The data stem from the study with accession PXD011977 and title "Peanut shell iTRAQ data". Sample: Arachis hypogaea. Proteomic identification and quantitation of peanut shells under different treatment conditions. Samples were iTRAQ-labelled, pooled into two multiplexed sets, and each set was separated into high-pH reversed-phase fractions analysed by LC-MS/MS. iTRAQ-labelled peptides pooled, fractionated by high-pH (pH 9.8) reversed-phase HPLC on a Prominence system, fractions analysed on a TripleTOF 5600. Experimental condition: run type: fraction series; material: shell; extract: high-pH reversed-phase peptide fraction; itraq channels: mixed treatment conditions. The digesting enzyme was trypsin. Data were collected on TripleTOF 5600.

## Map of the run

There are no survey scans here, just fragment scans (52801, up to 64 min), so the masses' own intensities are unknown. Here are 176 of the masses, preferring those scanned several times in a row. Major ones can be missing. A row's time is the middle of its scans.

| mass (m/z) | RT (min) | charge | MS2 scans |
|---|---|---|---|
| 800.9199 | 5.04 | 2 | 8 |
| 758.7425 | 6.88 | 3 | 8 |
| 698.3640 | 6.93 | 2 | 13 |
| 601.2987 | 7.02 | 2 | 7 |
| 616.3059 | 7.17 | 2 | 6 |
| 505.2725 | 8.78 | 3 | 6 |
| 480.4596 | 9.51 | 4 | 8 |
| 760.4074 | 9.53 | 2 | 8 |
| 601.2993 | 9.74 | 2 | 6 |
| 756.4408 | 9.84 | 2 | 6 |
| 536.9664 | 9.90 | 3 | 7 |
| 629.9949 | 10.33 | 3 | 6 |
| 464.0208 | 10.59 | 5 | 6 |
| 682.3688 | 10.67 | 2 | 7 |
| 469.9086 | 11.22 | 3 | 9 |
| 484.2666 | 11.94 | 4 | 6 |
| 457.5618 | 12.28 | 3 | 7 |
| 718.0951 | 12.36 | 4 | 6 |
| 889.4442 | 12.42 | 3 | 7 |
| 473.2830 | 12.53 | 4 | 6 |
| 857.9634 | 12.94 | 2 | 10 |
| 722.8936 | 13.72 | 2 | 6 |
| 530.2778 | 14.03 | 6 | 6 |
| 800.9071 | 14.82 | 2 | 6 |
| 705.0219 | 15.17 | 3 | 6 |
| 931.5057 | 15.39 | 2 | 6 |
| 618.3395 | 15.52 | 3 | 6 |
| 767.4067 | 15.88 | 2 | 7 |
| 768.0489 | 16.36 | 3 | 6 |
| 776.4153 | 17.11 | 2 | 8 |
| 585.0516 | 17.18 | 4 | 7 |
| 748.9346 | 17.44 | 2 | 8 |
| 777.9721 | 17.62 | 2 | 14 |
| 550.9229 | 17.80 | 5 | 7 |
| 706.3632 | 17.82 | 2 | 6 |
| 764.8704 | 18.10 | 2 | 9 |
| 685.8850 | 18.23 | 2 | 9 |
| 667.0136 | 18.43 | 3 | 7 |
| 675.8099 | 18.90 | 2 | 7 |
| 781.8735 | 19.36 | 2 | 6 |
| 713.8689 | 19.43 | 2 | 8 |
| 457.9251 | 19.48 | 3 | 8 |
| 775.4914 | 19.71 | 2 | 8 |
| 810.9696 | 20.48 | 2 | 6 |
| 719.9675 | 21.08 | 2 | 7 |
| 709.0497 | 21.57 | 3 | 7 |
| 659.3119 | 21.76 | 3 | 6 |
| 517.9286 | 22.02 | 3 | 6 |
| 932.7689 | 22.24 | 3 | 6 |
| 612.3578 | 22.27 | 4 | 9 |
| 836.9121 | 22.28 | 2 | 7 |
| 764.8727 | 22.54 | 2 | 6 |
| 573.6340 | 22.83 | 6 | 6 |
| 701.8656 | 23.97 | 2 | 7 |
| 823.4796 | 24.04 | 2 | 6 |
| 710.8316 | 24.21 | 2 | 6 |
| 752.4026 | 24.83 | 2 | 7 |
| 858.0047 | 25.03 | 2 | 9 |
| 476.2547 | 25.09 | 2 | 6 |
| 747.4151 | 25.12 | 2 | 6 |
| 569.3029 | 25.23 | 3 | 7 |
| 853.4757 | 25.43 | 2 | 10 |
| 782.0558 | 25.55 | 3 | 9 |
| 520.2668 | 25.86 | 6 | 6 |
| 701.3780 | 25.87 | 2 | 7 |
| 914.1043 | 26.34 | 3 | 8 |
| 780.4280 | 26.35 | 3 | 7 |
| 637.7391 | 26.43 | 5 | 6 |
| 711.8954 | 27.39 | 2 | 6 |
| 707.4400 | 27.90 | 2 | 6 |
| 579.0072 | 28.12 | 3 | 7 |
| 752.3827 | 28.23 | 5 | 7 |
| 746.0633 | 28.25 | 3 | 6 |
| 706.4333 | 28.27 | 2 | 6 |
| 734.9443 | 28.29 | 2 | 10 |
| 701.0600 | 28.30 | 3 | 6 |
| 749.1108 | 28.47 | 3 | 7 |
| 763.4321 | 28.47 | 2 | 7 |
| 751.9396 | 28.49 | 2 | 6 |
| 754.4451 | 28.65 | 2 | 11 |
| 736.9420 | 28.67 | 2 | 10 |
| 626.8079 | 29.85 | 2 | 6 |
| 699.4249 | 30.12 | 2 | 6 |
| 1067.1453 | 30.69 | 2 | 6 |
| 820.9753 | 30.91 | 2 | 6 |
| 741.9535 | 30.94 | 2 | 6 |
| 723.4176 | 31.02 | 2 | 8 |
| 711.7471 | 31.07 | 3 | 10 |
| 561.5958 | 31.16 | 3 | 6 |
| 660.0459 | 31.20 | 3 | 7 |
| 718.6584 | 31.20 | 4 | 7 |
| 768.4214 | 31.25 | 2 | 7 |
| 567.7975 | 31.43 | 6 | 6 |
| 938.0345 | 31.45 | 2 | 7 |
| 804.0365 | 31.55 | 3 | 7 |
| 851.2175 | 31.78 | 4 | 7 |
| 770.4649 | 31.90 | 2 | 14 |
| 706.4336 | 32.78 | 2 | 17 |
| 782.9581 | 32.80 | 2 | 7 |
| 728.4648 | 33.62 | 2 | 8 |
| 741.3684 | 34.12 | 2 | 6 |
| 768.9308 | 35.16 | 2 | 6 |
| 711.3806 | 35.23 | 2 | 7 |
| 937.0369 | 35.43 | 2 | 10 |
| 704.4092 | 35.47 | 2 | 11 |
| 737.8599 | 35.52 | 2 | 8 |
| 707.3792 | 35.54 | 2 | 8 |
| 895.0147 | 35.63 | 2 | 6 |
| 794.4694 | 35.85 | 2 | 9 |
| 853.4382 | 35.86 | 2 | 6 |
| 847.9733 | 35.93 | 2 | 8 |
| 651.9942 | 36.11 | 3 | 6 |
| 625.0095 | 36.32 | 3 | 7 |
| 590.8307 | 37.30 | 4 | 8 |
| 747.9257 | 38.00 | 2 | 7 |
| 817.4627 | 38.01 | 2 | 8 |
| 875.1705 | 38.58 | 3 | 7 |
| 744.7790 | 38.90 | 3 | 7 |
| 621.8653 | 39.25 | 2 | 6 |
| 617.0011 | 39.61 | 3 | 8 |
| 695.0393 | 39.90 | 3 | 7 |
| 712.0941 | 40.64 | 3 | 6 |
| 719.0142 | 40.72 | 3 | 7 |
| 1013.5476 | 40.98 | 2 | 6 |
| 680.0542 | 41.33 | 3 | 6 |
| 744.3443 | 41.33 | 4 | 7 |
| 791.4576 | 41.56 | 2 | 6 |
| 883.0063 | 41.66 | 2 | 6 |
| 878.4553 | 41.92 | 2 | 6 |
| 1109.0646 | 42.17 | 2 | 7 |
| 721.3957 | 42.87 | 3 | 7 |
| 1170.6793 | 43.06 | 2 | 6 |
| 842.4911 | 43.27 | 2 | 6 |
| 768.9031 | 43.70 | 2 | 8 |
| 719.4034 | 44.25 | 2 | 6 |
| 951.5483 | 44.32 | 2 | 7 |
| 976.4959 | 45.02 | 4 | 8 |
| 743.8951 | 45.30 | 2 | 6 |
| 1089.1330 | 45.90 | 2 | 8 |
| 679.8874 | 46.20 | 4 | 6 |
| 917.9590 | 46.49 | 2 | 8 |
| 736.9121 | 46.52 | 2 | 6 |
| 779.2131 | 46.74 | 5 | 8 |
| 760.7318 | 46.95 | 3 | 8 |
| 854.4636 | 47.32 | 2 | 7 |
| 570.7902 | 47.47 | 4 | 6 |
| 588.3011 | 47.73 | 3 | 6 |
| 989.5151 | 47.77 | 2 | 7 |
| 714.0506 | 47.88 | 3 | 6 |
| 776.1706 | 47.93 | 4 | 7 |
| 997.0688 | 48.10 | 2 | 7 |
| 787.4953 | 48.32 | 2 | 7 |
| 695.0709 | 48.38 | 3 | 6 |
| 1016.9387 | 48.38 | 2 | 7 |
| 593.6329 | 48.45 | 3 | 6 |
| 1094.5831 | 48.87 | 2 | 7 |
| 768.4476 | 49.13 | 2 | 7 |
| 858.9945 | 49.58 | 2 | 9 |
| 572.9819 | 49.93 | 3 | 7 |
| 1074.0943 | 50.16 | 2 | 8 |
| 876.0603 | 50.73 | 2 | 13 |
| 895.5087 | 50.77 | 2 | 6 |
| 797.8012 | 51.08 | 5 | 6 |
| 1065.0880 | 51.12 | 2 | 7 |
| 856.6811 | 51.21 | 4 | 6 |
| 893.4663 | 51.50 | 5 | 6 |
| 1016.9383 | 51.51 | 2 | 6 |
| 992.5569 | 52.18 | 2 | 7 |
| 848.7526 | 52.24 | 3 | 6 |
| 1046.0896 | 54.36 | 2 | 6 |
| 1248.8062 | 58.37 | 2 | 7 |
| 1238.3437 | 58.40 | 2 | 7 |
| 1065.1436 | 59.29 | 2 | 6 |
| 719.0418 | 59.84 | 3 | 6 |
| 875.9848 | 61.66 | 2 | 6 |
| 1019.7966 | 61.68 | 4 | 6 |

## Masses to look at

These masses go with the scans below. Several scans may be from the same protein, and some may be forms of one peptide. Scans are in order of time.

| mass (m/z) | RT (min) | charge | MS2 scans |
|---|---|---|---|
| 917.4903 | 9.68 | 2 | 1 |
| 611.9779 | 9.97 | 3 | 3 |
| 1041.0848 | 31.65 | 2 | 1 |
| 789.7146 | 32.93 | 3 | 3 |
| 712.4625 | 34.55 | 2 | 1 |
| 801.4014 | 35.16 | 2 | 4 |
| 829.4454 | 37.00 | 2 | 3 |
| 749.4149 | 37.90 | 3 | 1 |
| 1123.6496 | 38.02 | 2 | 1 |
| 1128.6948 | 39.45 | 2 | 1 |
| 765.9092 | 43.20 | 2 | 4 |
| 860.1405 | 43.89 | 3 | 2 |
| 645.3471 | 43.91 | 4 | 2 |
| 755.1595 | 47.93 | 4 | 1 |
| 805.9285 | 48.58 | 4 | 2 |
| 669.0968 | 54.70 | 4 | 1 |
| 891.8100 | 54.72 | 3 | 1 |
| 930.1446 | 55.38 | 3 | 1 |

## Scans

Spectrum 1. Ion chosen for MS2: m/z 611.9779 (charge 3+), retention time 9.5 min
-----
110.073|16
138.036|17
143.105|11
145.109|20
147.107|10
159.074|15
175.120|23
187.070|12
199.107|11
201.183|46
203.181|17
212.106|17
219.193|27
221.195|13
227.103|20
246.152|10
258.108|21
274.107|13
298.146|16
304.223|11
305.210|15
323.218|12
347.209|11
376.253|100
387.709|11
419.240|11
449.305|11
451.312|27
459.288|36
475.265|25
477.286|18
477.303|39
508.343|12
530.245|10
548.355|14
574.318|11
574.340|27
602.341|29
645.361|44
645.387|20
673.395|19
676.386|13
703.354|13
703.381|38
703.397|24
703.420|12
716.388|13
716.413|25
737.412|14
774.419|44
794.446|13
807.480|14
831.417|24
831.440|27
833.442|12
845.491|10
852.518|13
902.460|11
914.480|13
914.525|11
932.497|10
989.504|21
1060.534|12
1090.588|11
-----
Call: (+304.21)-ATPEAASADAAVQTAR - 99%
From: Exocyst complex component Sec8 (Ahy_B09g098885, A0A444XSD6)
Annotated peaks:
mz,ion
376.253,b_1
645.361,y_6
774.419,b_5
477.303,b_2
459.288,b_2-H2O
574.340,b_3
831.440,y_8
716.413,y_7
475.265,y_4
703.397,b_4
175.120,y_1
989.504,y_10
258.108,internal ADA
227.103,internal PE
914.480,b_7-H2O
1060.534,y_11
187.070,internal AD
347.209,y_3
199.107,internal TP
902.460,y_9
449.305,a_2
246.152,y_2
932.497,b_7

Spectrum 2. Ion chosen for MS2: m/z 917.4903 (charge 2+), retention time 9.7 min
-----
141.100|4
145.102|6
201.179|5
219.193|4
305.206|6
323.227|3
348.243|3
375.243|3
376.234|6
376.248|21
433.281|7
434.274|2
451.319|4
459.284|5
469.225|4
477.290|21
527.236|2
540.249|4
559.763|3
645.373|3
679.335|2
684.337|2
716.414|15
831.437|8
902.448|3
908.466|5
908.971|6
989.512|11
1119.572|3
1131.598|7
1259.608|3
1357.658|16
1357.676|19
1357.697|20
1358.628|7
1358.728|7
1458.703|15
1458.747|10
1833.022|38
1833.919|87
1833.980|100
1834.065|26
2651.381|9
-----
Same neutral mass as scan 1, at another charge and at about the same time. Shared peaks include that scan's b_1, b_2, y_6, y_7, y_8 and y_10.
Call: (+304.21)-ATPEAASADAAVQTAR - 90%
From: Exocyst complex component Sec8 (Ahy_B09g098885, A0A444XSD6)
Annotated peaks:
mz,ion
376.248,b_1
477.290,b_2
1357.676,y_14
1458.703,y_15
716.414,y_7
989.512,y_10
831.437,y_8
908.971,p-NH3^2
459.284,b_2-H2O
908.466,p-H2O^2
645.373,y_6
679.335,y_14^2

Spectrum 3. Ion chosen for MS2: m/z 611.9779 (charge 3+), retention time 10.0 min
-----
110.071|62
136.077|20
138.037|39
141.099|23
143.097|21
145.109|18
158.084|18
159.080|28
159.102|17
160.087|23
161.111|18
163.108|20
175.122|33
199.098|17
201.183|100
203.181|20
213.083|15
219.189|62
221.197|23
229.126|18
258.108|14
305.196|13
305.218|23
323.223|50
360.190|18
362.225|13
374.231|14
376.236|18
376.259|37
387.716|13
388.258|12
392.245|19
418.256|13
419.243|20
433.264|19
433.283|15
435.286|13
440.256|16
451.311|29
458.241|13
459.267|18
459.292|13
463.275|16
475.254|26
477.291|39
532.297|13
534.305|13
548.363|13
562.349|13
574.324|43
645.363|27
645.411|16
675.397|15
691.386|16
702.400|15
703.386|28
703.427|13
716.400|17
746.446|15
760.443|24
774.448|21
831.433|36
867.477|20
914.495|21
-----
Same precursor as scan 1. Recurring here: scan 1's b_2, b_4, y_1, y_4, y_6, y_7 and y_8.
Call: (+304.21)-ATPEAASADAAVQTAR - 99%
From: Exocyst complex component Sec8 (Ahy_B09g098885, A0A444XSD6)
Annotated peaks:
mz,ion
574.324,y_5
477.291,b_2
831.433,y_8
175.122,y_1
703.386,b_4
645.363,y_6
475.254,y_4
914.495,b_7-H2O
229.126,y_2-NH3
716.400,y_7
258.108,internal ADA
458.241,y_4-NH3
459.292,b_2-H2O

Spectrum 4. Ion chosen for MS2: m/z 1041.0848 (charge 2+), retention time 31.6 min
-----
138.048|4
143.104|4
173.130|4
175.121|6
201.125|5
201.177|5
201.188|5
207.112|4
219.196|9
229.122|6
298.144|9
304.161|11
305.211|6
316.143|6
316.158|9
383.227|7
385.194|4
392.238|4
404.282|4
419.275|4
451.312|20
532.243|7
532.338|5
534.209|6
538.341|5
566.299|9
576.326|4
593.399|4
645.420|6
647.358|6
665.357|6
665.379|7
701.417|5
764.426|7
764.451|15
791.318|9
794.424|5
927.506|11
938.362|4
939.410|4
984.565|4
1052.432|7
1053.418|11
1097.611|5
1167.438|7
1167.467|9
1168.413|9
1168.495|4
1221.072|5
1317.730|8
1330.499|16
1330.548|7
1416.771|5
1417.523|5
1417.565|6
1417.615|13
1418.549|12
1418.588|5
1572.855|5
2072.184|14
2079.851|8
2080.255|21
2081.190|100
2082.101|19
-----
Call: (+304.21)-SSSVVYIGFGSELK(+304.21) - 99%
From: UDP-glycosyltransferases domain-containing protein (Ahy_A10g050770, A0A445BAG5)
Annotated peaks:
mz,ion
451.312,y_1
764.451,b_5
927.506,b_6
566.299,b_3
1317.730,y_9
665.379,b_4
305.211,cleaved tag
647.358,b_4-H2O
1097.611,b_8
392.238,b_1
984.565,y_6

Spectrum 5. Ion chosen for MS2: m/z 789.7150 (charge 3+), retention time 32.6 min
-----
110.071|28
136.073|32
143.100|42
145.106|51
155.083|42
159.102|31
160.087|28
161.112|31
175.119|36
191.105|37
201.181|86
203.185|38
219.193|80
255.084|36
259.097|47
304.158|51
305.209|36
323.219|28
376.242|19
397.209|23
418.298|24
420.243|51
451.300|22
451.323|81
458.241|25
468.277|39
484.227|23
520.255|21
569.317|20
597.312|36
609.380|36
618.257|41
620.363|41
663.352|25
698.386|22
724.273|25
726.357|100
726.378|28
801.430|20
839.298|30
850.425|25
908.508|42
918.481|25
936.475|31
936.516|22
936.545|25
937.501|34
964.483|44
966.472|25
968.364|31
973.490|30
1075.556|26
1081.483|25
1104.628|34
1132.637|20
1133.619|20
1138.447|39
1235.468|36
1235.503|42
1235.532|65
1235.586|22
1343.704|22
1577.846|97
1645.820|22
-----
Call: (+304.21)-YEEPLPVPGLEDSSMDER - 99%
From: PWWP domain-containing protein (Ahy_A06g029959, A0A445CUP9)
Annotated peaks:
mz,ion
726.357,b_3
1235.532,y_11
304.158,y_2
908.508,a_5
618.257,y_11^2
468.277,b_1
1138.447,y_10
175.119,y_1
597.312,b_2
1104.628,a_7
136.073,imm. Y
968.364,y_8
918.481,b_5-H2O
397.209,internal PGLE
936.516,b_5
1132.637,b_7
569.317,a_2

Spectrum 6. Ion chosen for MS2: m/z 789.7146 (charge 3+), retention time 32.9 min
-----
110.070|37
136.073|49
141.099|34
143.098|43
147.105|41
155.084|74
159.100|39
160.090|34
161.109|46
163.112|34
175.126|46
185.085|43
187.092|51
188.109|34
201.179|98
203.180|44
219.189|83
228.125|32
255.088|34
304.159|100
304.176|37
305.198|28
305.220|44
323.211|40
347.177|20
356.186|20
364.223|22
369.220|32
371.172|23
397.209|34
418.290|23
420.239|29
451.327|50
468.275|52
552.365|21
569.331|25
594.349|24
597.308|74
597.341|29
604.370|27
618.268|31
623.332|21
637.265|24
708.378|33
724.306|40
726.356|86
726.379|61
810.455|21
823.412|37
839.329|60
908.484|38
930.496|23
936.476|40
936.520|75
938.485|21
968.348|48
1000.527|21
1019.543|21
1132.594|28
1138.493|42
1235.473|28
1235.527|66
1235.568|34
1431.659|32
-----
Same precursor as scan 5 and at about the same time. Shared peaks include that scan's b_1, b_2, b_3, y_2, y_8, y_11 and y_11^2.
Call: (+304.21)-YEEPLPVPGLEDSSMDER - 99%
From: PWWP domain-containing protein (Ahy_A06g029959, A0A445CUP9)
Annotated peaks:
mz,ion
304.159,y_2
726.356,b_3
597.308,b_2
1235.527,y_11
839.329,y_7
468.275,b_1
136.073,imm. Y
968.348,y_8
724.306,y_6
823.412,b_4
397.209,internal PGLE
1431.659,y_13
618.268,y_11^2
569.331,a_2
637.265,y_5

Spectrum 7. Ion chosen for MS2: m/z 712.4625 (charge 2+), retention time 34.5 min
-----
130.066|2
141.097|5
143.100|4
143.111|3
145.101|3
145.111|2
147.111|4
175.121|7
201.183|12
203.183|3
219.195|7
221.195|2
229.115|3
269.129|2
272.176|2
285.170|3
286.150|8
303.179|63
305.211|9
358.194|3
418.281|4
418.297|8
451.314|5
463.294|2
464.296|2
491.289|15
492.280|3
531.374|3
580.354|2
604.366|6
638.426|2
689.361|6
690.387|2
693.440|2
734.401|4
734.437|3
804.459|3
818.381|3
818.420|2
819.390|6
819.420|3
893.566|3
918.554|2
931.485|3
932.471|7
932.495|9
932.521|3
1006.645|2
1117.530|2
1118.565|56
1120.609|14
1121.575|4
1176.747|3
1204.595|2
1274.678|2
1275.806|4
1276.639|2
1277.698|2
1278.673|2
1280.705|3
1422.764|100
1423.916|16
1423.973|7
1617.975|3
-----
Call: (+304.21)-IISIIEK(+304.21) - 10%; alternatively (+304.21)-LLSLIEK(+304.21) - 10%; alternatively (+304.21)-LLSLLEK(+304.21) - 10%; alternatively (+304.21)-IISLIEK(+304.21) - 10%
Leucine and isoleucine cannot be told apart here.
From: BP28 C-terminal domain-containing protein (Ahy_B07g088659, A0A444YF36), if the peptide is right
Annotated peaks for the first candidate:
mz,ion
1423.916,p
305.211,cleaved tag
418.297,b_1
451.314,y_1
893.566,y_5
531.374,b_2
1006.645,y_6
580.354,y_2
693.440,y_3

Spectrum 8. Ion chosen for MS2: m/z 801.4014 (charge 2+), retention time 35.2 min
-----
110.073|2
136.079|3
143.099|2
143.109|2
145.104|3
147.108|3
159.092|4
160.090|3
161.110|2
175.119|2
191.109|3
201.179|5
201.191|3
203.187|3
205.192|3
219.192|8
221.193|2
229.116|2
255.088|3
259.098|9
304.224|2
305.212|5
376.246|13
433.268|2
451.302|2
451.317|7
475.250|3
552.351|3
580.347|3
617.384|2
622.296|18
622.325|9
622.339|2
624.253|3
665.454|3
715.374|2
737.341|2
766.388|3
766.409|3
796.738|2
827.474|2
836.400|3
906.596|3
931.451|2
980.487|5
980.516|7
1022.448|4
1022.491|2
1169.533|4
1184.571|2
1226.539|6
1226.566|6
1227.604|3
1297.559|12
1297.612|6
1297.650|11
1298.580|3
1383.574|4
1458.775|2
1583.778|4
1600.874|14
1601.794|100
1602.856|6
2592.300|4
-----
Call: (+304.21)-AGFGEVDFGWGR - 99%
From: Benzyl alcohol O-benzoyltransferase (Ahy_B08g089998, A0A444XZD6)
Annotated peaks:
mz,ion
1601.794,p
376.246,b_1
1226.566,y_11
980.487,b_7
305.212,cleaved tag
1169.533,y_10
159.092,imm. W
766.409,b_5
580.347,b_3
836.400,y_7
475.250,y_4
552.351,a_3
433.268,b_2
737.341,y_6
1184.571,b_9
175.119,y_1

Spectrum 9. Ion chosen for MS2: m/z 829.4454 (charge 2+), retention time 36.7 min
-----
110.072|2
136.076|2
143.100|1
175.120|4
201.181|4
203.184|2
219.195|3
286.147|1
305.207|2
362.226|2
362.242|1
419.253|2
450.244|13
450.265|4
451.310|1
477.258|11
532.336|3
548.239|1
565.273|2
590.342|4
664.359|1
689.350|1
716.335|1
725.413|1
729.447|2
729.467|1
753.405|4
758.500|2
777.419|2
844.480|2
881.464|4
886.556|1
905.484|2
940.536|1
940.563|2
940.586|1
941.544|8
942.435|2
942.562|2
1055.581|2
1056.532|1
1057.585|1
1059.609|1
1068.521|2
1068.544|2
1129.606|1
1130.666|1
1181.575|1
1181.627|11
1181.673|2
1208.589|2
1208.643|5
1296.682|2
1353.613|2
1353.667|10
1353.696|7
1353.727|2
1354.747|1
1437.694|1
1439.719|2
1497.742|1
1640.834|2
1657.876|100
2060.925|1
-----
Call: (+304.21)-GDLYQLVDFQR - 99%
From: a variant or close relative of CN hydrolase domain-containing protein (Ahy_B10g105925, A0A444X977)
Annotated peaks:
mz,ion
1657.876,p
450.244,y_3
1181.627,y_9
477.258,b_2
1208.643,b_8
881.464,b_5
753.405,b_4
175.120,y_1
590.342,b_3
1068.544,y_8
136.076,imm. Y
565.273,y_4
905.484,y_7
777.419,y_6
286.147,y_2-NH3
725.413,a_4
548.239,y_4-NH3

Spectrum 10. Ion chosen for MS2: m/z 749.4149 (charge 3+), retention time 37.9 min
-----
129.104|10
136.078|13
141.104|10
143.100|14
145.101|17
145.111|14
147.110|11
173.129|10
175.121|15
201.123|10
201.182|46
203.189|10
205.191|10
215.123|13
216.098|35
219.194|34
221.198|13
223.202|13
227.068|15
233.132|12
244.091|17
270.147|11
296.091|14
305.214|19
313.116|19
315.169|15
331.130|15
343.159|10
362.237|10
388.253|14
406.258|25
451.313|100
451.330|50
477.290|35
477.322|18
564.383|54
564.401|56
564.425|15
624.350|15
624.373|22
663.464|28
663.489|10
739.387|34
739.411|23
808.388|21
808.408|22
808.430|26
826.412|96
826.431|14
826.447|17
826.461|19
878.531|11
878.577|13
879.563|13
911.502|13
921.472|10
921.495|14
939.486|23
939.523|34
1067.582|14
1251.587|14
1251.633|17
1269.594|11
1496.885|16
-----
Call: (+304.21)-TAFDSLQDSVSQVIK(+304.21) - 99%
From: UDP-glycosyltransferases domain-containing protein (Ahy_A10g050770, A0A445BAG5)
Annotated peaks:
mz,ion
451.313,y_1
564.401,y_2
477.290,b_2
739.387,b_4
939.523,b_6
663.464,y_3
406.258,b_1
808.408,b_5-H2O
624.373,b_3
305.214,cleaved tag
1251.633,b_9-H2O
826.431,b_5
1067.582,b_7
921.495,b_6-H2O
878.577,y_5

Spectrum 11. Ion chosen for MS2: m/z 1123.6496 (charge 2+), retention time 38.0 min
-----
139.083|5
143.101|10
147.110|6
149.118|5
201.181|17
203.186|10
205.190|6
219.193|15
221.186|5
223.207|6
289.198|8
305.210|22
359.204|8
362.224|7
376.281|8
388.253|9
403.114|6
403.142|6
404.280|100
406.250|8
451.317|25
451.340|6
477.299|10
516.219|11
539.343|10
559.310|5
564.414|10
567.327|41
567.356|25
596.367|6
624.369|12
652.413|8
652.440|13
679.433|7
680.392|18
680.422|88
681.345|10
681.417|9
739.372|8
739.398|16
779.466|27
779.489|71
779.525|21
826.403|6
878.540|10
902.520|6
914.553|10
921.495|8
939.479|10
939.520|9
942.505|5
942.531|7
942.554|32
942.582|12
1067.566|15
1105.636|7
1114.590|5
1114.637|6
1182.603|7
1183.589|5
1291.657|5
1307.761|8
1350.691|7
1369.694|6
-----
Same neutral mass as scan 10, at another charge and at about the same time. Recurring here: that scan's b_2, b_3, b_4, b_6, b_7, y_1 and y_2.
Call: (+304.21)-TAFDSLQDSVSQVIK(+304.21) - 90%
From: UDP-glycosyltransferases domain-containing protein (Ahy_A10g050770, A0A445BAG5)
Annotated peaks:
mz,ion
451.317,y_1
739.398,b_4
1067.566,b_7
624.369,b_3
477.299,b_2
564.414,y_2
939.520,b_6
921.495,b_6-H2O
1307.761,y_9
1350.691,b_10-H2O
1182.603,b_8
1114.637,p-H2O^2
596.367,a_3

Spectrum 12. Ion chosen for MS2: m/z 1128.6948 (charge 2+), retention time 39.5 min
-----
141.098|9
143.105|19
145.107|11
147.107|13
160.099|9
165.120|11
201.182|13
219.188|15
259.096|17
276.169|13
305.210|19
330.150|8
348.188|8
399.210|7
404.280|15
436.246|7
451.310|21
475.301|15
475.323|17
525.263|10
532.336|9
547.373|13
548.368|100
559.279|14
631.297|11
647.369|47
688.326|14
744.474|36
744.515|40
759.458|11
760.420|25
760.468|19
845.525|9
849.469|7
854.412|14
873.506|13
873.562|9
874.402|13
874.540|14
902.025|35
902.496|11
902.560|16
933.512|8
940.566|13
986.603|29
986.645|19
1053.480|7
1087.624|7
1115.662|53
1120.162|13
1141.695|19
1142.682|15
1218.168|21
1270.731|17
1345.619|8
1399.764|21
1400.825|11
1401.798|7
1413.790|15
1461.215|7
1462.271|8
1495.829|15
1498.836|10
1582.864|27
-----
Call: (+304.21)-GIGDLLLEPSNVPVPK(+304.21) - 99%
From: Thioredoxin domain-containing protein (Ahy_B05g074600, A0A444YZC5)
Annotated peaks:
mz,ion
548.368,y_2
1115.662,b_8
647.369,b_4
986.603,b_7
451.310,y_1
1141.695,y_8
1270.731,y_9
475.323,b_2
1495.829,b_12-NH3
1413.790,b_11
1120.162,p-NH3^2
940.566,y_6-NH3
532.336,b_3

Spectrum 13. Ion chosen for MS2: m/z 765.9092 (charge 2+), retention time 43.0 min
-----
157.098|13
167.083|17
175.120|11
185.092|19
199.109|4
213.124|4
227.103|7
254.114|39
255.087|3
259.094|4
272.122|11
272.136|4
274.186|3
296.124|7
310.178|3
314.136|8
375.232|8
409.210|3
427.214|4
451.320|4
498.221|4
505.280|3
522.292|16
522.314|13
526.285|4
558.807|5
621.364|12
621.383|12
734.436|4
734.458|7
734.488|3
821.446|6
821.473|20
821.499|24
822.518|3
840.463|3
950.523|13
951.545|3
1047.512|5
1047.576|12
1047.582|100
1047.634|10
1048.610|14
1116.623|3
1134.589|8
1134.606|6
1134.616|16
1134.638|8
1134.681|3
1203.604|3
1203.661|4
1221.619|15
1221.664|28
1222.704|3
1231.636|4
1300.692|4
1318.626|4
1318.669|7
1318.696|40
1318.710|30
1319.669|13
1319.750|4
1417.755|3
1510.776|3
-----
Call: (+42.01)-AVPSSPESLVFTVR - 99%
From: Benzyl alcohol O-benzoyltransferase (Ahy_B08g089998, A0A444XZD6)
Annotated peaks:
mz,ion
1047.582,y_9
1318.696,y_12
254.114,internal PSS-H2O
1221.664,y_11
821.499,y_7
185.092,internal PS
167.083,internal PS-H2O
1134.616,y_10
950.523,y_8
522.314,y_4
157.098,internal PS-CO
621.364,y_5
272.122,internal PSS
175.120,y_1
375.232,y_3
314.136,internal SPE
296.124,internal SPE-H2O
734.458,y_6
227.103,internal PE
558.807,y_10-H2O^2
1203.661,y_11-H2O
526.285,internal PESLV
498.221,internal PSSPE
213.124,b_2
199.109,internal PE-CO
1300.692,y_12-H2O
505.280,y_4-NH3
274.186,y_2
310.178,b_3
1417.755,y_13
1116.623,y_10-H2O

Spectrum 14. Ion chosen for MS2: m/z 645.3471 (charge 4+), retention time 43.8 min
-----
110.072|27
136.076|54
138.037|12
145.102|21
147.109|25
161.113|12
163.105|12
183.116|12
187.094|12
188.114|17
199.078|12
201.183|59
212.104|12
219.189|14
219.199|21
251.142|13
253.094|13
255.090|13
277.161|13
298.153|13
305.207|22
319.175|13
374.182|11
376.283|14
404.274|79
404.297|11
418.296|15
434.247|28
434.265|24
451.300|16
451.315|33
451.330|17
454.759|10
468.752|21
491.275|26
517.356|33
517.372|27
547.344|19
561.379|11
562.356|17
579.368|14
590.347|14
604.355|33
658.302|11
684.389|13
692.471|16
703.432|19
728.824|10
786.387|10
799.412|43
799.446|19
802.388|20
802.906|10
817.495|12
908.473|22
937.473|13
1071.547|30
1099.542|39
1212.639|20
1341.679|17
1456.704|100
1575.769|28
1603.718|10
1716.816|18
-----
Call: (+304.21)-EIHDHYIEDFIAVLQK(+304.21) - 99%
From: UDP-glycosyltransferases domain-containing protein (Ahy_A10g050770, A0A445BAG5)
Annotated peaks:
mz,ion
1456.704,b_9
136.076,imm. Y
799.412,b_4
1099.542,b_6
451.315,y_1
1071.547,a_6
434.247,b_1
110.072,imm. H
468.752,b_5^2
802.388,b_10^2
1212.639,b_7
547.344,b_2
1341.679,b_8
562.356,y_2-NH3
692.471,y_3
579.368,y_2
684.389,b_3

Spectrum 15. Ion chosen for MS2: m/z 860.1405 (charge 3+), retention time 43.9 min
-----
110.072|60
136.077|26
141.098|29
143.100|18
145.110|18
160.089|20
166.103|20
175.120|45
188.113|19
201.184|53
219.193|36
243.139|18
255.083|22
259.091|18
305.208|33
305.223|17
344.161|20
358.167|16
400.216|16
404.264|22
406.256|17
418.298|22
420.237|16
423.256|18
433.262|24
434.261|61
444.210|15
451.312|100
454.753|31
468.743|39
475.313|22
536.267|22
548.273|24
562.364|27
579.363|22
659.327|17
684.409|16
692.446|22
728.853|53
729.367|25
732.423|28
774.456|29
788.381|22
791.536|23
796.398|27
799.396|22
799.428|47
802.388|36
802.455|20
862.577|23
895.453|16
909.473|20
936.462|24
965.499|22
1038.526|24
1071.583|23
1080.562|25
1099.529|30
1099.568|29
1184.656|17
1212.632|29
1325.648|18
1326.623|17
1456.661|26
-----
The same neutral mass as scan 14, at another charge and at about the same time. The peaks in common include that scan's b_4, b_5^2, b_6, b_7, b_10^2 and y_1.
Call: (+304.21)-EIHDHYIEDFIAVLQK(+304.21) - 99%
From: UDP-glycosyltransferases domain-containing protein (Ahy_A10g050770, A0A445BAG5)
Annotated peaks:
mz,ion
451.312,y_1
434.261,b_1
110.072,imm. H
728.853,b_9^2
799.428,b_4
468.743,b_5^2
802.388,b_10^2
1099.529,b_6
1212.632,b_7
136.077,imm. Y
791.536,y_4
862.577,y_5
406.256,a_1
400.216,b_4^2
684.409,b_3

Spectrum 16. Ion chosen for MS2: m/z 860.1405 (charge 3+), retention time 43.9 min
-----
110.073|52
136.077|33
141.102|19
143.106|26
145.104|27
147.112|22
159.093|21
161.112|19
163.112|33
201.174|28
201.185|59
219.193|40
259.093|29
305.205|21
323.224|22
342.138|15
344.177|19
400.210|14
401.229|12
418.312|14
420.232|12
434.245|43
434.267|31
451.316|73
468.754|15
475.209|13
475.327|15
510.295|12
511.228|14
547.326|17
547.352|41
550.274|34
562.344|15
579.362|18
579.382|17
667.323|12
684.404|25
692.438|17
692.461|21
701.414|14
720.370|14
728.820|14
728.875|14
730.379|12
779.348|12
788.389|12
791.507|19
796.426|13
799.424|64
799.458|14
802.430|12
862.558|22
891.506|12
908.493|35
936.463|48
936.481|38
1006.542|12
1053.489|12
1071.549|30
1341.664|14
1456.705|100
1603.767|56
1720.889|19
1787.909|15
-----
The same precursor as scan 15 and at about the same time. The peaks in common include scan 15's b_3, b_4, b_4^2, b_5^2, y_1 and y_5.
Call: (+304.21)-EIHDHYIEDFIAVLQK(+304.21) - 99%
From: UDP-glycosyltransferases domain-containing protein (Ahy_A10g050770, A0A445BAG5)
Annotated peaks:
mz,ion
1456.705,b_9
451.316,y_1
799.424,b_4
1603.767,b_10
110.073,imm. H
936.481,b_5
908.493,a_5
550.274,b_6^2
136.077,imm. Y
684.404,b_3
862.558,y_5
692.461,y_3
579.382,y_2
468.754,b_5^2
562.344,y_2-NH3
1787.909,b_12
1341.664,b_8
400.210,b_4^2

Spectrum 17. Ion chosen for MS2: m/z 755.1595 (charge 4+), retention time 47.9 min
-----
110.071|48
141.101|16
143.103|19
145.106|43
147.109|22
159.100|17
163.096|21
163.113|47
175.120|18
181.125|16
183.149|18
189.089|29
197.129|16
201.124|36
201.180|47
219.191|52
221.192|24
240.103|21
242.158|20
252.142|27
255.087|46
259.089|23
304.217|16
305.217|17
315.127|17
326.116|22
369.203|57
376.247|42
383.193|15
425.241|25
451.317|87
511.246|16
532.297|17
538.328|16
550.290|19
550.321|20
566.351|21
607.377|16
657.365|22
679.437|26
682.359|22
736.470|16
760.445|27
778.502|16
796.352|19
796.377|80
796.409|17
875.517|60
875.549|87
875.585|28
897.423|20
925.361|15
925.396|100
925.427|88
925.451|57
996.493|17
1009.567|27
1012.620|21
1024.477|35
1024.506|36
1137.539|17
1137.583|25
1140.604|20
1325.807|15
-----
Call: (+304.21)-ASSMDEVLQQADIISLHPVLDK(+304.21) - 99%
From: glycerate dehydrogenase (DS421_19g670680, A0A6B9VGE8)
Annotated peaks:
mz,ion
925.427,b_6
875.549,y_5
451.317,y_1
796.377,b_5
110.071,imm. H
376.247,b_1
1024.506,b_7
679.437,y_3
1137.583,b_8
425.241,internal PVLD
566.351,y_2
1012.620,y_6
550.321,b_3
532.297,b_3-H2O
305.217,cleaved tag
778.502,y_4
1325.807,y_9

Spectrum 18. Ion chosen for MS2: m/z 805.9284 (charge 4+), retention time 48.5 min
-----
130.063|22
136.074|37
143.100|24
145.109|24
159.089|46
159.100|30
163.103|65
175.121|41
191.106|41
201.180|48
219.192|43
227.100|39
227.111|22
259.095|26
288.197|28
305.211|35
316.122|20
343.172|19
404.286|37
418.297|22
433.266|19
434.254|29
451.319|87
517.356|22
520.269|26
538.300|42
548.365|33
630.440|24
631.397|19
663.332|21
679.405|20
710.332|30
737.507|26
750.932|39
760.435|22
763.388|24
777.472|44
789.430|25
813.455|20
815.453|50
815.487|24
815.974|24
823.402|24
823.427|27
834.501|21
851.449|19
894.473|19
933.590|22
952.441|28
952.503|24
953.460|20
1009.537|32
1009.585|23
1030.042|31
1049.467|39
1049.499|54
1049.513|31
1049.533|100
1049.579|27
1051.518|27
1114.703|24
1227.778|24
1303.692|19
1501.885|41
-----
Call: (+304.21)-K(+304.21)LYTLSADEWENIPEIGDYSLR - 90%
From: Ubiquitin-like domain-containing protein (Ahy_A03g011105, A0A445DPL4)
Annotated peaks:
mz,ion
1049.533,y_9
815.453,b_9^2
159.089,imm. W
538.300,y_4
175.121,y_1
750.932,b_8^2
136.074,imm. Y
305.211,cleaved tag
1030.042,b_12^2
710.332,y_6
288.197,y_2
823.427,y_7
737.507,b_1
1114.703,b_4
1227.778,b_5

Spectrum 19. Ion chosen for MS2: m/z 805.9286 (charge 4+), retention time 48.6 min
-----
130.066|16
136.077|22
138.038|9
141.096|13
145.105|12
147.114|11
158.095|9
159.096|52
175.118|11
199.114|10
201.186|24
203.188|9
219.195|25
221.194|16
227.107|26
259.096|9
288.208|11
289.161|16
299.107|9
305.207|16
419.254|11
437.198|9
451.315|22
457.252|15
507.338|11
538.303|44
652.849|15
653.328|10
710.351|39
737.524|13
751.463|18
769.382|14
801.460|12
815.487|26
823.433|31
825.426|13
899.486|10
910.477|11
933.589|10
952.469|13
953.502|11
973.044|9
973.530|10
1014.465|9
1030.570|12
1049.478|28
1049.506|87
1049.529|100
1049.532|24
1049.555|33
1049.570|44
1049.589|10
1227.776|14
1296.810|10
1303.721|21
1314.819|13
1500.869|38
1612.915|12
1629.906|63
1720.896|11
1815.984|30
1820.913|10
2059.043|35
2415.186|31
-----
The same precursor as scan 18 and at about the same time. Shared peaks include scan 18's b_1, b_5, y_1, y_4, y_7 and y_9.
Call: (+304.21)-K(+304.21)LYTLSADEWENIPEIGDYSLR - 99%
From: Ubiquitin-like domain-containing protein (Ahy_A03g011105, A0A445DPL4)
Annotated peaks:
mz,ion
1049.529,y_9
1629.906,b_9
538.303,y_4
710.351,y_6
1500.869,b_8
823.433,y_7
1815.984,b_10
136.077,imm. Y
1227.776,b_5
952.469,y_8
737.524,b_1
1314.819,b_6
1612.915,b_9-NH3
507.338,b_3^2
175.118,y_1
288.208,y_2
653.328,y_5
1296.810,b_6-H2O
899.486,b_10-H2O^2
973.044,b_11^2
158.095,y_1-NH3

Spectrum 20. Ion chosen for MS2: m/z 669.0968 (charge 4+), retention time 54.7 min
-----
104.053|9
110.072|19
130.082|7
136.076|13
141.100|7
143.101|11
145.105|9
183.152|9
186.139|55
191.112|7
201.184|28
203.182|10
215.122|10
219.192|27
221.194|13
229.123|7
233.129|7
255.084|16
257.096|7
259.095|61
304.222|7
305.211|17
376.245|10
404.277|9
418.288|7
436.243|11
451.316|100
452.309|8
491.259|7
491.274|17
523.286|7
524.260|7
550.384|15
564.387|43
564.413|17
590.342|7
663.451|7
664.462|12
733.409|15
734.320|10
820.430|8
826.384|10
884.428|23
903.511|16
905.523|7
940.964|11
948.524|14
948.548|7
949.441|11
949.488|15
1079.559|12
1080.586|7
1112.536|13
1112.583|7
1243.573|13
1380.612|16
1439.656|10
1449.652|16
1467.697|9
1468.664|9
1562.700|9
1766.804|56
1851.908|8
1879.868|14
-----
Call: (+304.21)-ADVTEEYMHSIADLMVLK(+304.21) - 99%
From: Benzyl alcohol O-benzoyltransferase (Ahy_B08g089998, A0A444XZD6)
Annotated peaks:
mz,ion
451.316,y_1
1766.804,b_13
110.072,imm. H
564.413,y_2
305.211,cleaved tag
491.274,b_2
1380.612,b_9
1449.652,b_10-H2O
949.488,b_6
1879.868,b_14
1112.536,b_7
136.076,imm. Y
1243.573,b_8
376.245,b_1
826.384,b_12^2
1467.697,b_10
104.053,imm. M
1851.908,a_14
820.430,b_5
590.342,b_3

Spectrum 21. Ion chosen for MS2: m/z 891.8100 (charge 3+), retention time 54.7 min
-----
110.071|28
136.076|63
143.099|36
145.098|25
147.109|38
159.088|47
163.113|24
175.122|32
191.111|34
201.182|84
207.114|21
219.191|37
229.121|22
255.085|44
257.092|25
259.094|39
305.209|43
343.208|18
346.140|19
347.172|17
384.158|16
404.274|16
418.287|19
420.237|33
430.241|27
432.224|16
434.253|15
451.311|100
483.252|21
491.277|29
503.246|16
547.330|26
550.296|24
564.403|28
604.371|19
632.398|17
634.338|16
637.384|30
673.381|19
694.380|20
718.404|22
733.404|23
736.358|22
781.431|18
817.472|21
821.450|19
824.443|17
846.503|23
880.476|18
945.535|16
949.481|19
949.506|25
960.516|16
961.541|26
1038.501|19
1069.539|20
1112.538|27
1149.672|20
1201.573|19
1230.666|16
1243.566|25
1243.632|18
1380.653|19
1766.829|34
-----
Same neutral mass as scan 20, in a different charge state and at about the same time. Recurring here: that scan's b_2, b_6, b_7, b_8, b_13, y_1 and y_2.
Call: (+304.21)-ADVTEEYMHSIADLMVLK(+304.21) - 98%
From: Benzyl alcohol O-benzoyltransferase (Ahy_B08g089998, A0A444XZD6)
Annotated peaks:
mz,ion
451.311,y_1
136.076,imm. Y
1766.829,b_13
491.277,b_2
110.071,imm. H
564.403,y_2
1112.538,b_7
547.330,y_7^2
1243.566,b_8
1380.653,b_9
673.381,b_4-H2O
949.481,b_6
781.431,y_11^2

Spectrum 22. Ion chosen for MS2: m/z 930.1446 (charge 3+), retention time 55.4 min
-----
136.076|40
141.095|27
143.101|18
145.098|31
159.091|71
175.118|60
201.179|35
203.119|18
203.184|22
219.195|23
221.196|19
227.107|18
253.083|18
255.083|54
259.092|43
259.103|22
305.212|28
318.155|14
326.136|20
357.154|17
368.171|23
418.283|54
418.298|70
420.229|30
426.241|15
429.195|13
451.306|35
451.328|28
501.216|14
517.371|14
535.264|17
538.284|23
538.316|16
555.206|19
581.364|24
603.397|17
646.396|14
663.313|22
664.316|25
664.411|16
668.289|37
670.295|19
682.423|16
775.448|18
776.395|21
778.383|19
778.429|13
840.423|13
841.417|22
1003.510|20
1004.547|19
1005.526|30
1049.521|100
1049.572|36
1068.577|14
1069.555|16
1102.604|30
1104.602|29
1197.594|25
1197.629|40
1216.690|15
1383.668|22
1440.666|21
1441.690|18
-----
Against scan 19, the neutral mass is about 432.27 Da lighter. The peaks in common include that scan's y_1 and y_9. Moved by the same mass: that scan's b_8 to 1068.577 (b_7 here), b_9 to 1197.629 (b_8 here).
Call: (+304.21)-LYTLSADEWENIPEIGDYSLR - 90%
From: Ubiquitin-like domain-containing protein (Ahy_A03g011105, A0A445DPL4)
Annotated peaks:
mz,ion
1049.521,y_9
159.091,imm. W
418.298,b_1
175.118,y_1
136.076,imm. Y
1197.629,b_8
305.212,cleaved tag
581.364,b_2
1068.577,b_7
318.155,y_5-H2O^2

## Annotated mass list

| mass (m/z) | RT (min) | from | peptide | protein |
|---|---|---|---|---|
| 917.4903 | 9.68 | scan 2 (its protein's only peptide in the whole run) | (+304.21)-ATPEAASADAAVQTAR | Exocyst complex component Sec8 (A0A444XSD6) (rests on one peptide) |
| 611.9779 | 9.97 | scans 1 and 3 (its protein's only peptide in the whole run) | (+304.21)-ATPEAASADAAVQTAR | Exocyst complex component Sec8 (A0A444XSD6) (rests on one peptide) |
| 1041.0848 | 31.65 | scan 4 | (+304.21)-SSSVVYIGFGSELK(+304.21) | UDP-glycosyltransferases domain-containing protein (A0A445BAG5) |
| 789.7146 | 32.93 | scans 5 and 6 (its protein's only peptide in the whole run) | (+304.21)-YEEPLPVPGLEDSSMDER | PWWP domain-containing protein (A0A445CUP9) (rests on one peptide) |
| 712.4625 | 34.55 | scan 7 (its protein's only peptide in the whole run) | (+304.21)-IISIIEK(+304.21) (only a guess) | BP28 C-terminal domain-containing protein (A0A444YF36), if the peptide is right (rests on one peptide) |
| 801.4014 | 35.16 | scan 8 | (+304.21)-AGFGEVDFGWGR | Benzyl alcohol O-benzoyltransferase (A0A444XZD6) |
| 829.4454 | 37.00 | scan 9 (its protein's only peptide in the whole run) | (+304.21)-GDLYQLVDFQR | a variant or close relative of CN hydrolase domain-containing protein (A0A444X977) (rests on one peptide) |
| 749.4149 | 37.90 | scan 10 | (+304.21)-TAFDSLQDSVSQVIK(+304.21) | UDP-glycosyltransferases domain-containing protein (A0A445BAG5) |
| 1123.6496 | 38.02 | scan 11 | (+304.21)-TAFDSLQDSVSQVIK(+304.21) | UDP-glycosyltransferases domain-containing protein (A0A445BAG5) |
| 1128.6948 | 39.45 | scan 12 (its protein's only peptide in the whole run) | (+304.21)-GIGDLLLEPSNVPVPK(+304.21) | Thioredoxin domain-containing protein (A0A444YZC5) (rests on one peptide) |
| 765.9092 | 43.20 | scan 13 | (+42.01)-AVPSSPESLVFTVR | Benzyl alcohol O-benzoyltransferase (A0A444XZD6) |
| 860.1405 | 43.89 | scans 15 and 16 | (+304.21)-EIHDHYIEDFIAVLQK(+304.21) | UDP-glycosyltransferases domain-containing protein (A0A445BAG5) |
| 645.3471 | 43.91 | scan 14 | (+304.21)-EIHDHYIEDFIAVLQK(+304.21) | UDP-glycosyltransferases domain-containing protein (A0A445BAG5) |
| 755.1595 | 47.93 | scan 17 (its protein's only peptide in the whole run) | (+304.21)-ASSMDEVLQQADIISLHPVLDK(+304.21) | glycerate dehydrogenase (A0A6B9VGE8) (rests on one peptide) |
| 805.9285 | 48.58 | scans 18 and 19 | (+304.21)-K(+304.21)LYTLSADEWENIPEIGDYSLR | Ubiquitin-like domain-containing protein (A0A445DPL4) |
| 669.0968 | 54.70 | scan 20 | (+304.21)-ADVTEEYMHSIADLMVLK(+304.21) | Benzyl alcohol O-benzoyltransferase (A0A444XZD6) |
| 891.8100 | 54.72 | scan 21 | (+304.21)-ADVTEEYMHSIADLMVLK(+304.21) | Benzyl alcohol O-benzoyltransferase (A0A444XZD6) |
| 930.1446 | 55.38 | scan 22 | (+304.21)-LYTLSADEWENIPEIGDYSLR | Ubiquitin-like domain-containing protein (A0A445DPL4) |

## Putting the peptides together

- Scans 4, 10, 11, 14, 15 and 16: 3 peptides of UDP-glycosyltransferases domain-containing protein (Ahy_A10g050770, A0A445BAG5). These scans cover residues 104-118, 687-700 and 856-871 of its 877 residues.
- Scans 8, 13, 20 and 21: 3 peptides of Benzyl alcohol O-benzoyltransferase (Ahy_B08g089998, A0A444XZD6). These scans cover residues 2-15, 341-358 and 377-388 of its 462 residues.
- Scans 18, 19 and 22: 2 peptides of Ubiquitin-like domain-containing protein (Ahy_A03g011105, A0A445DPL4). These scans cover residues 241-262 of its 1037 residues.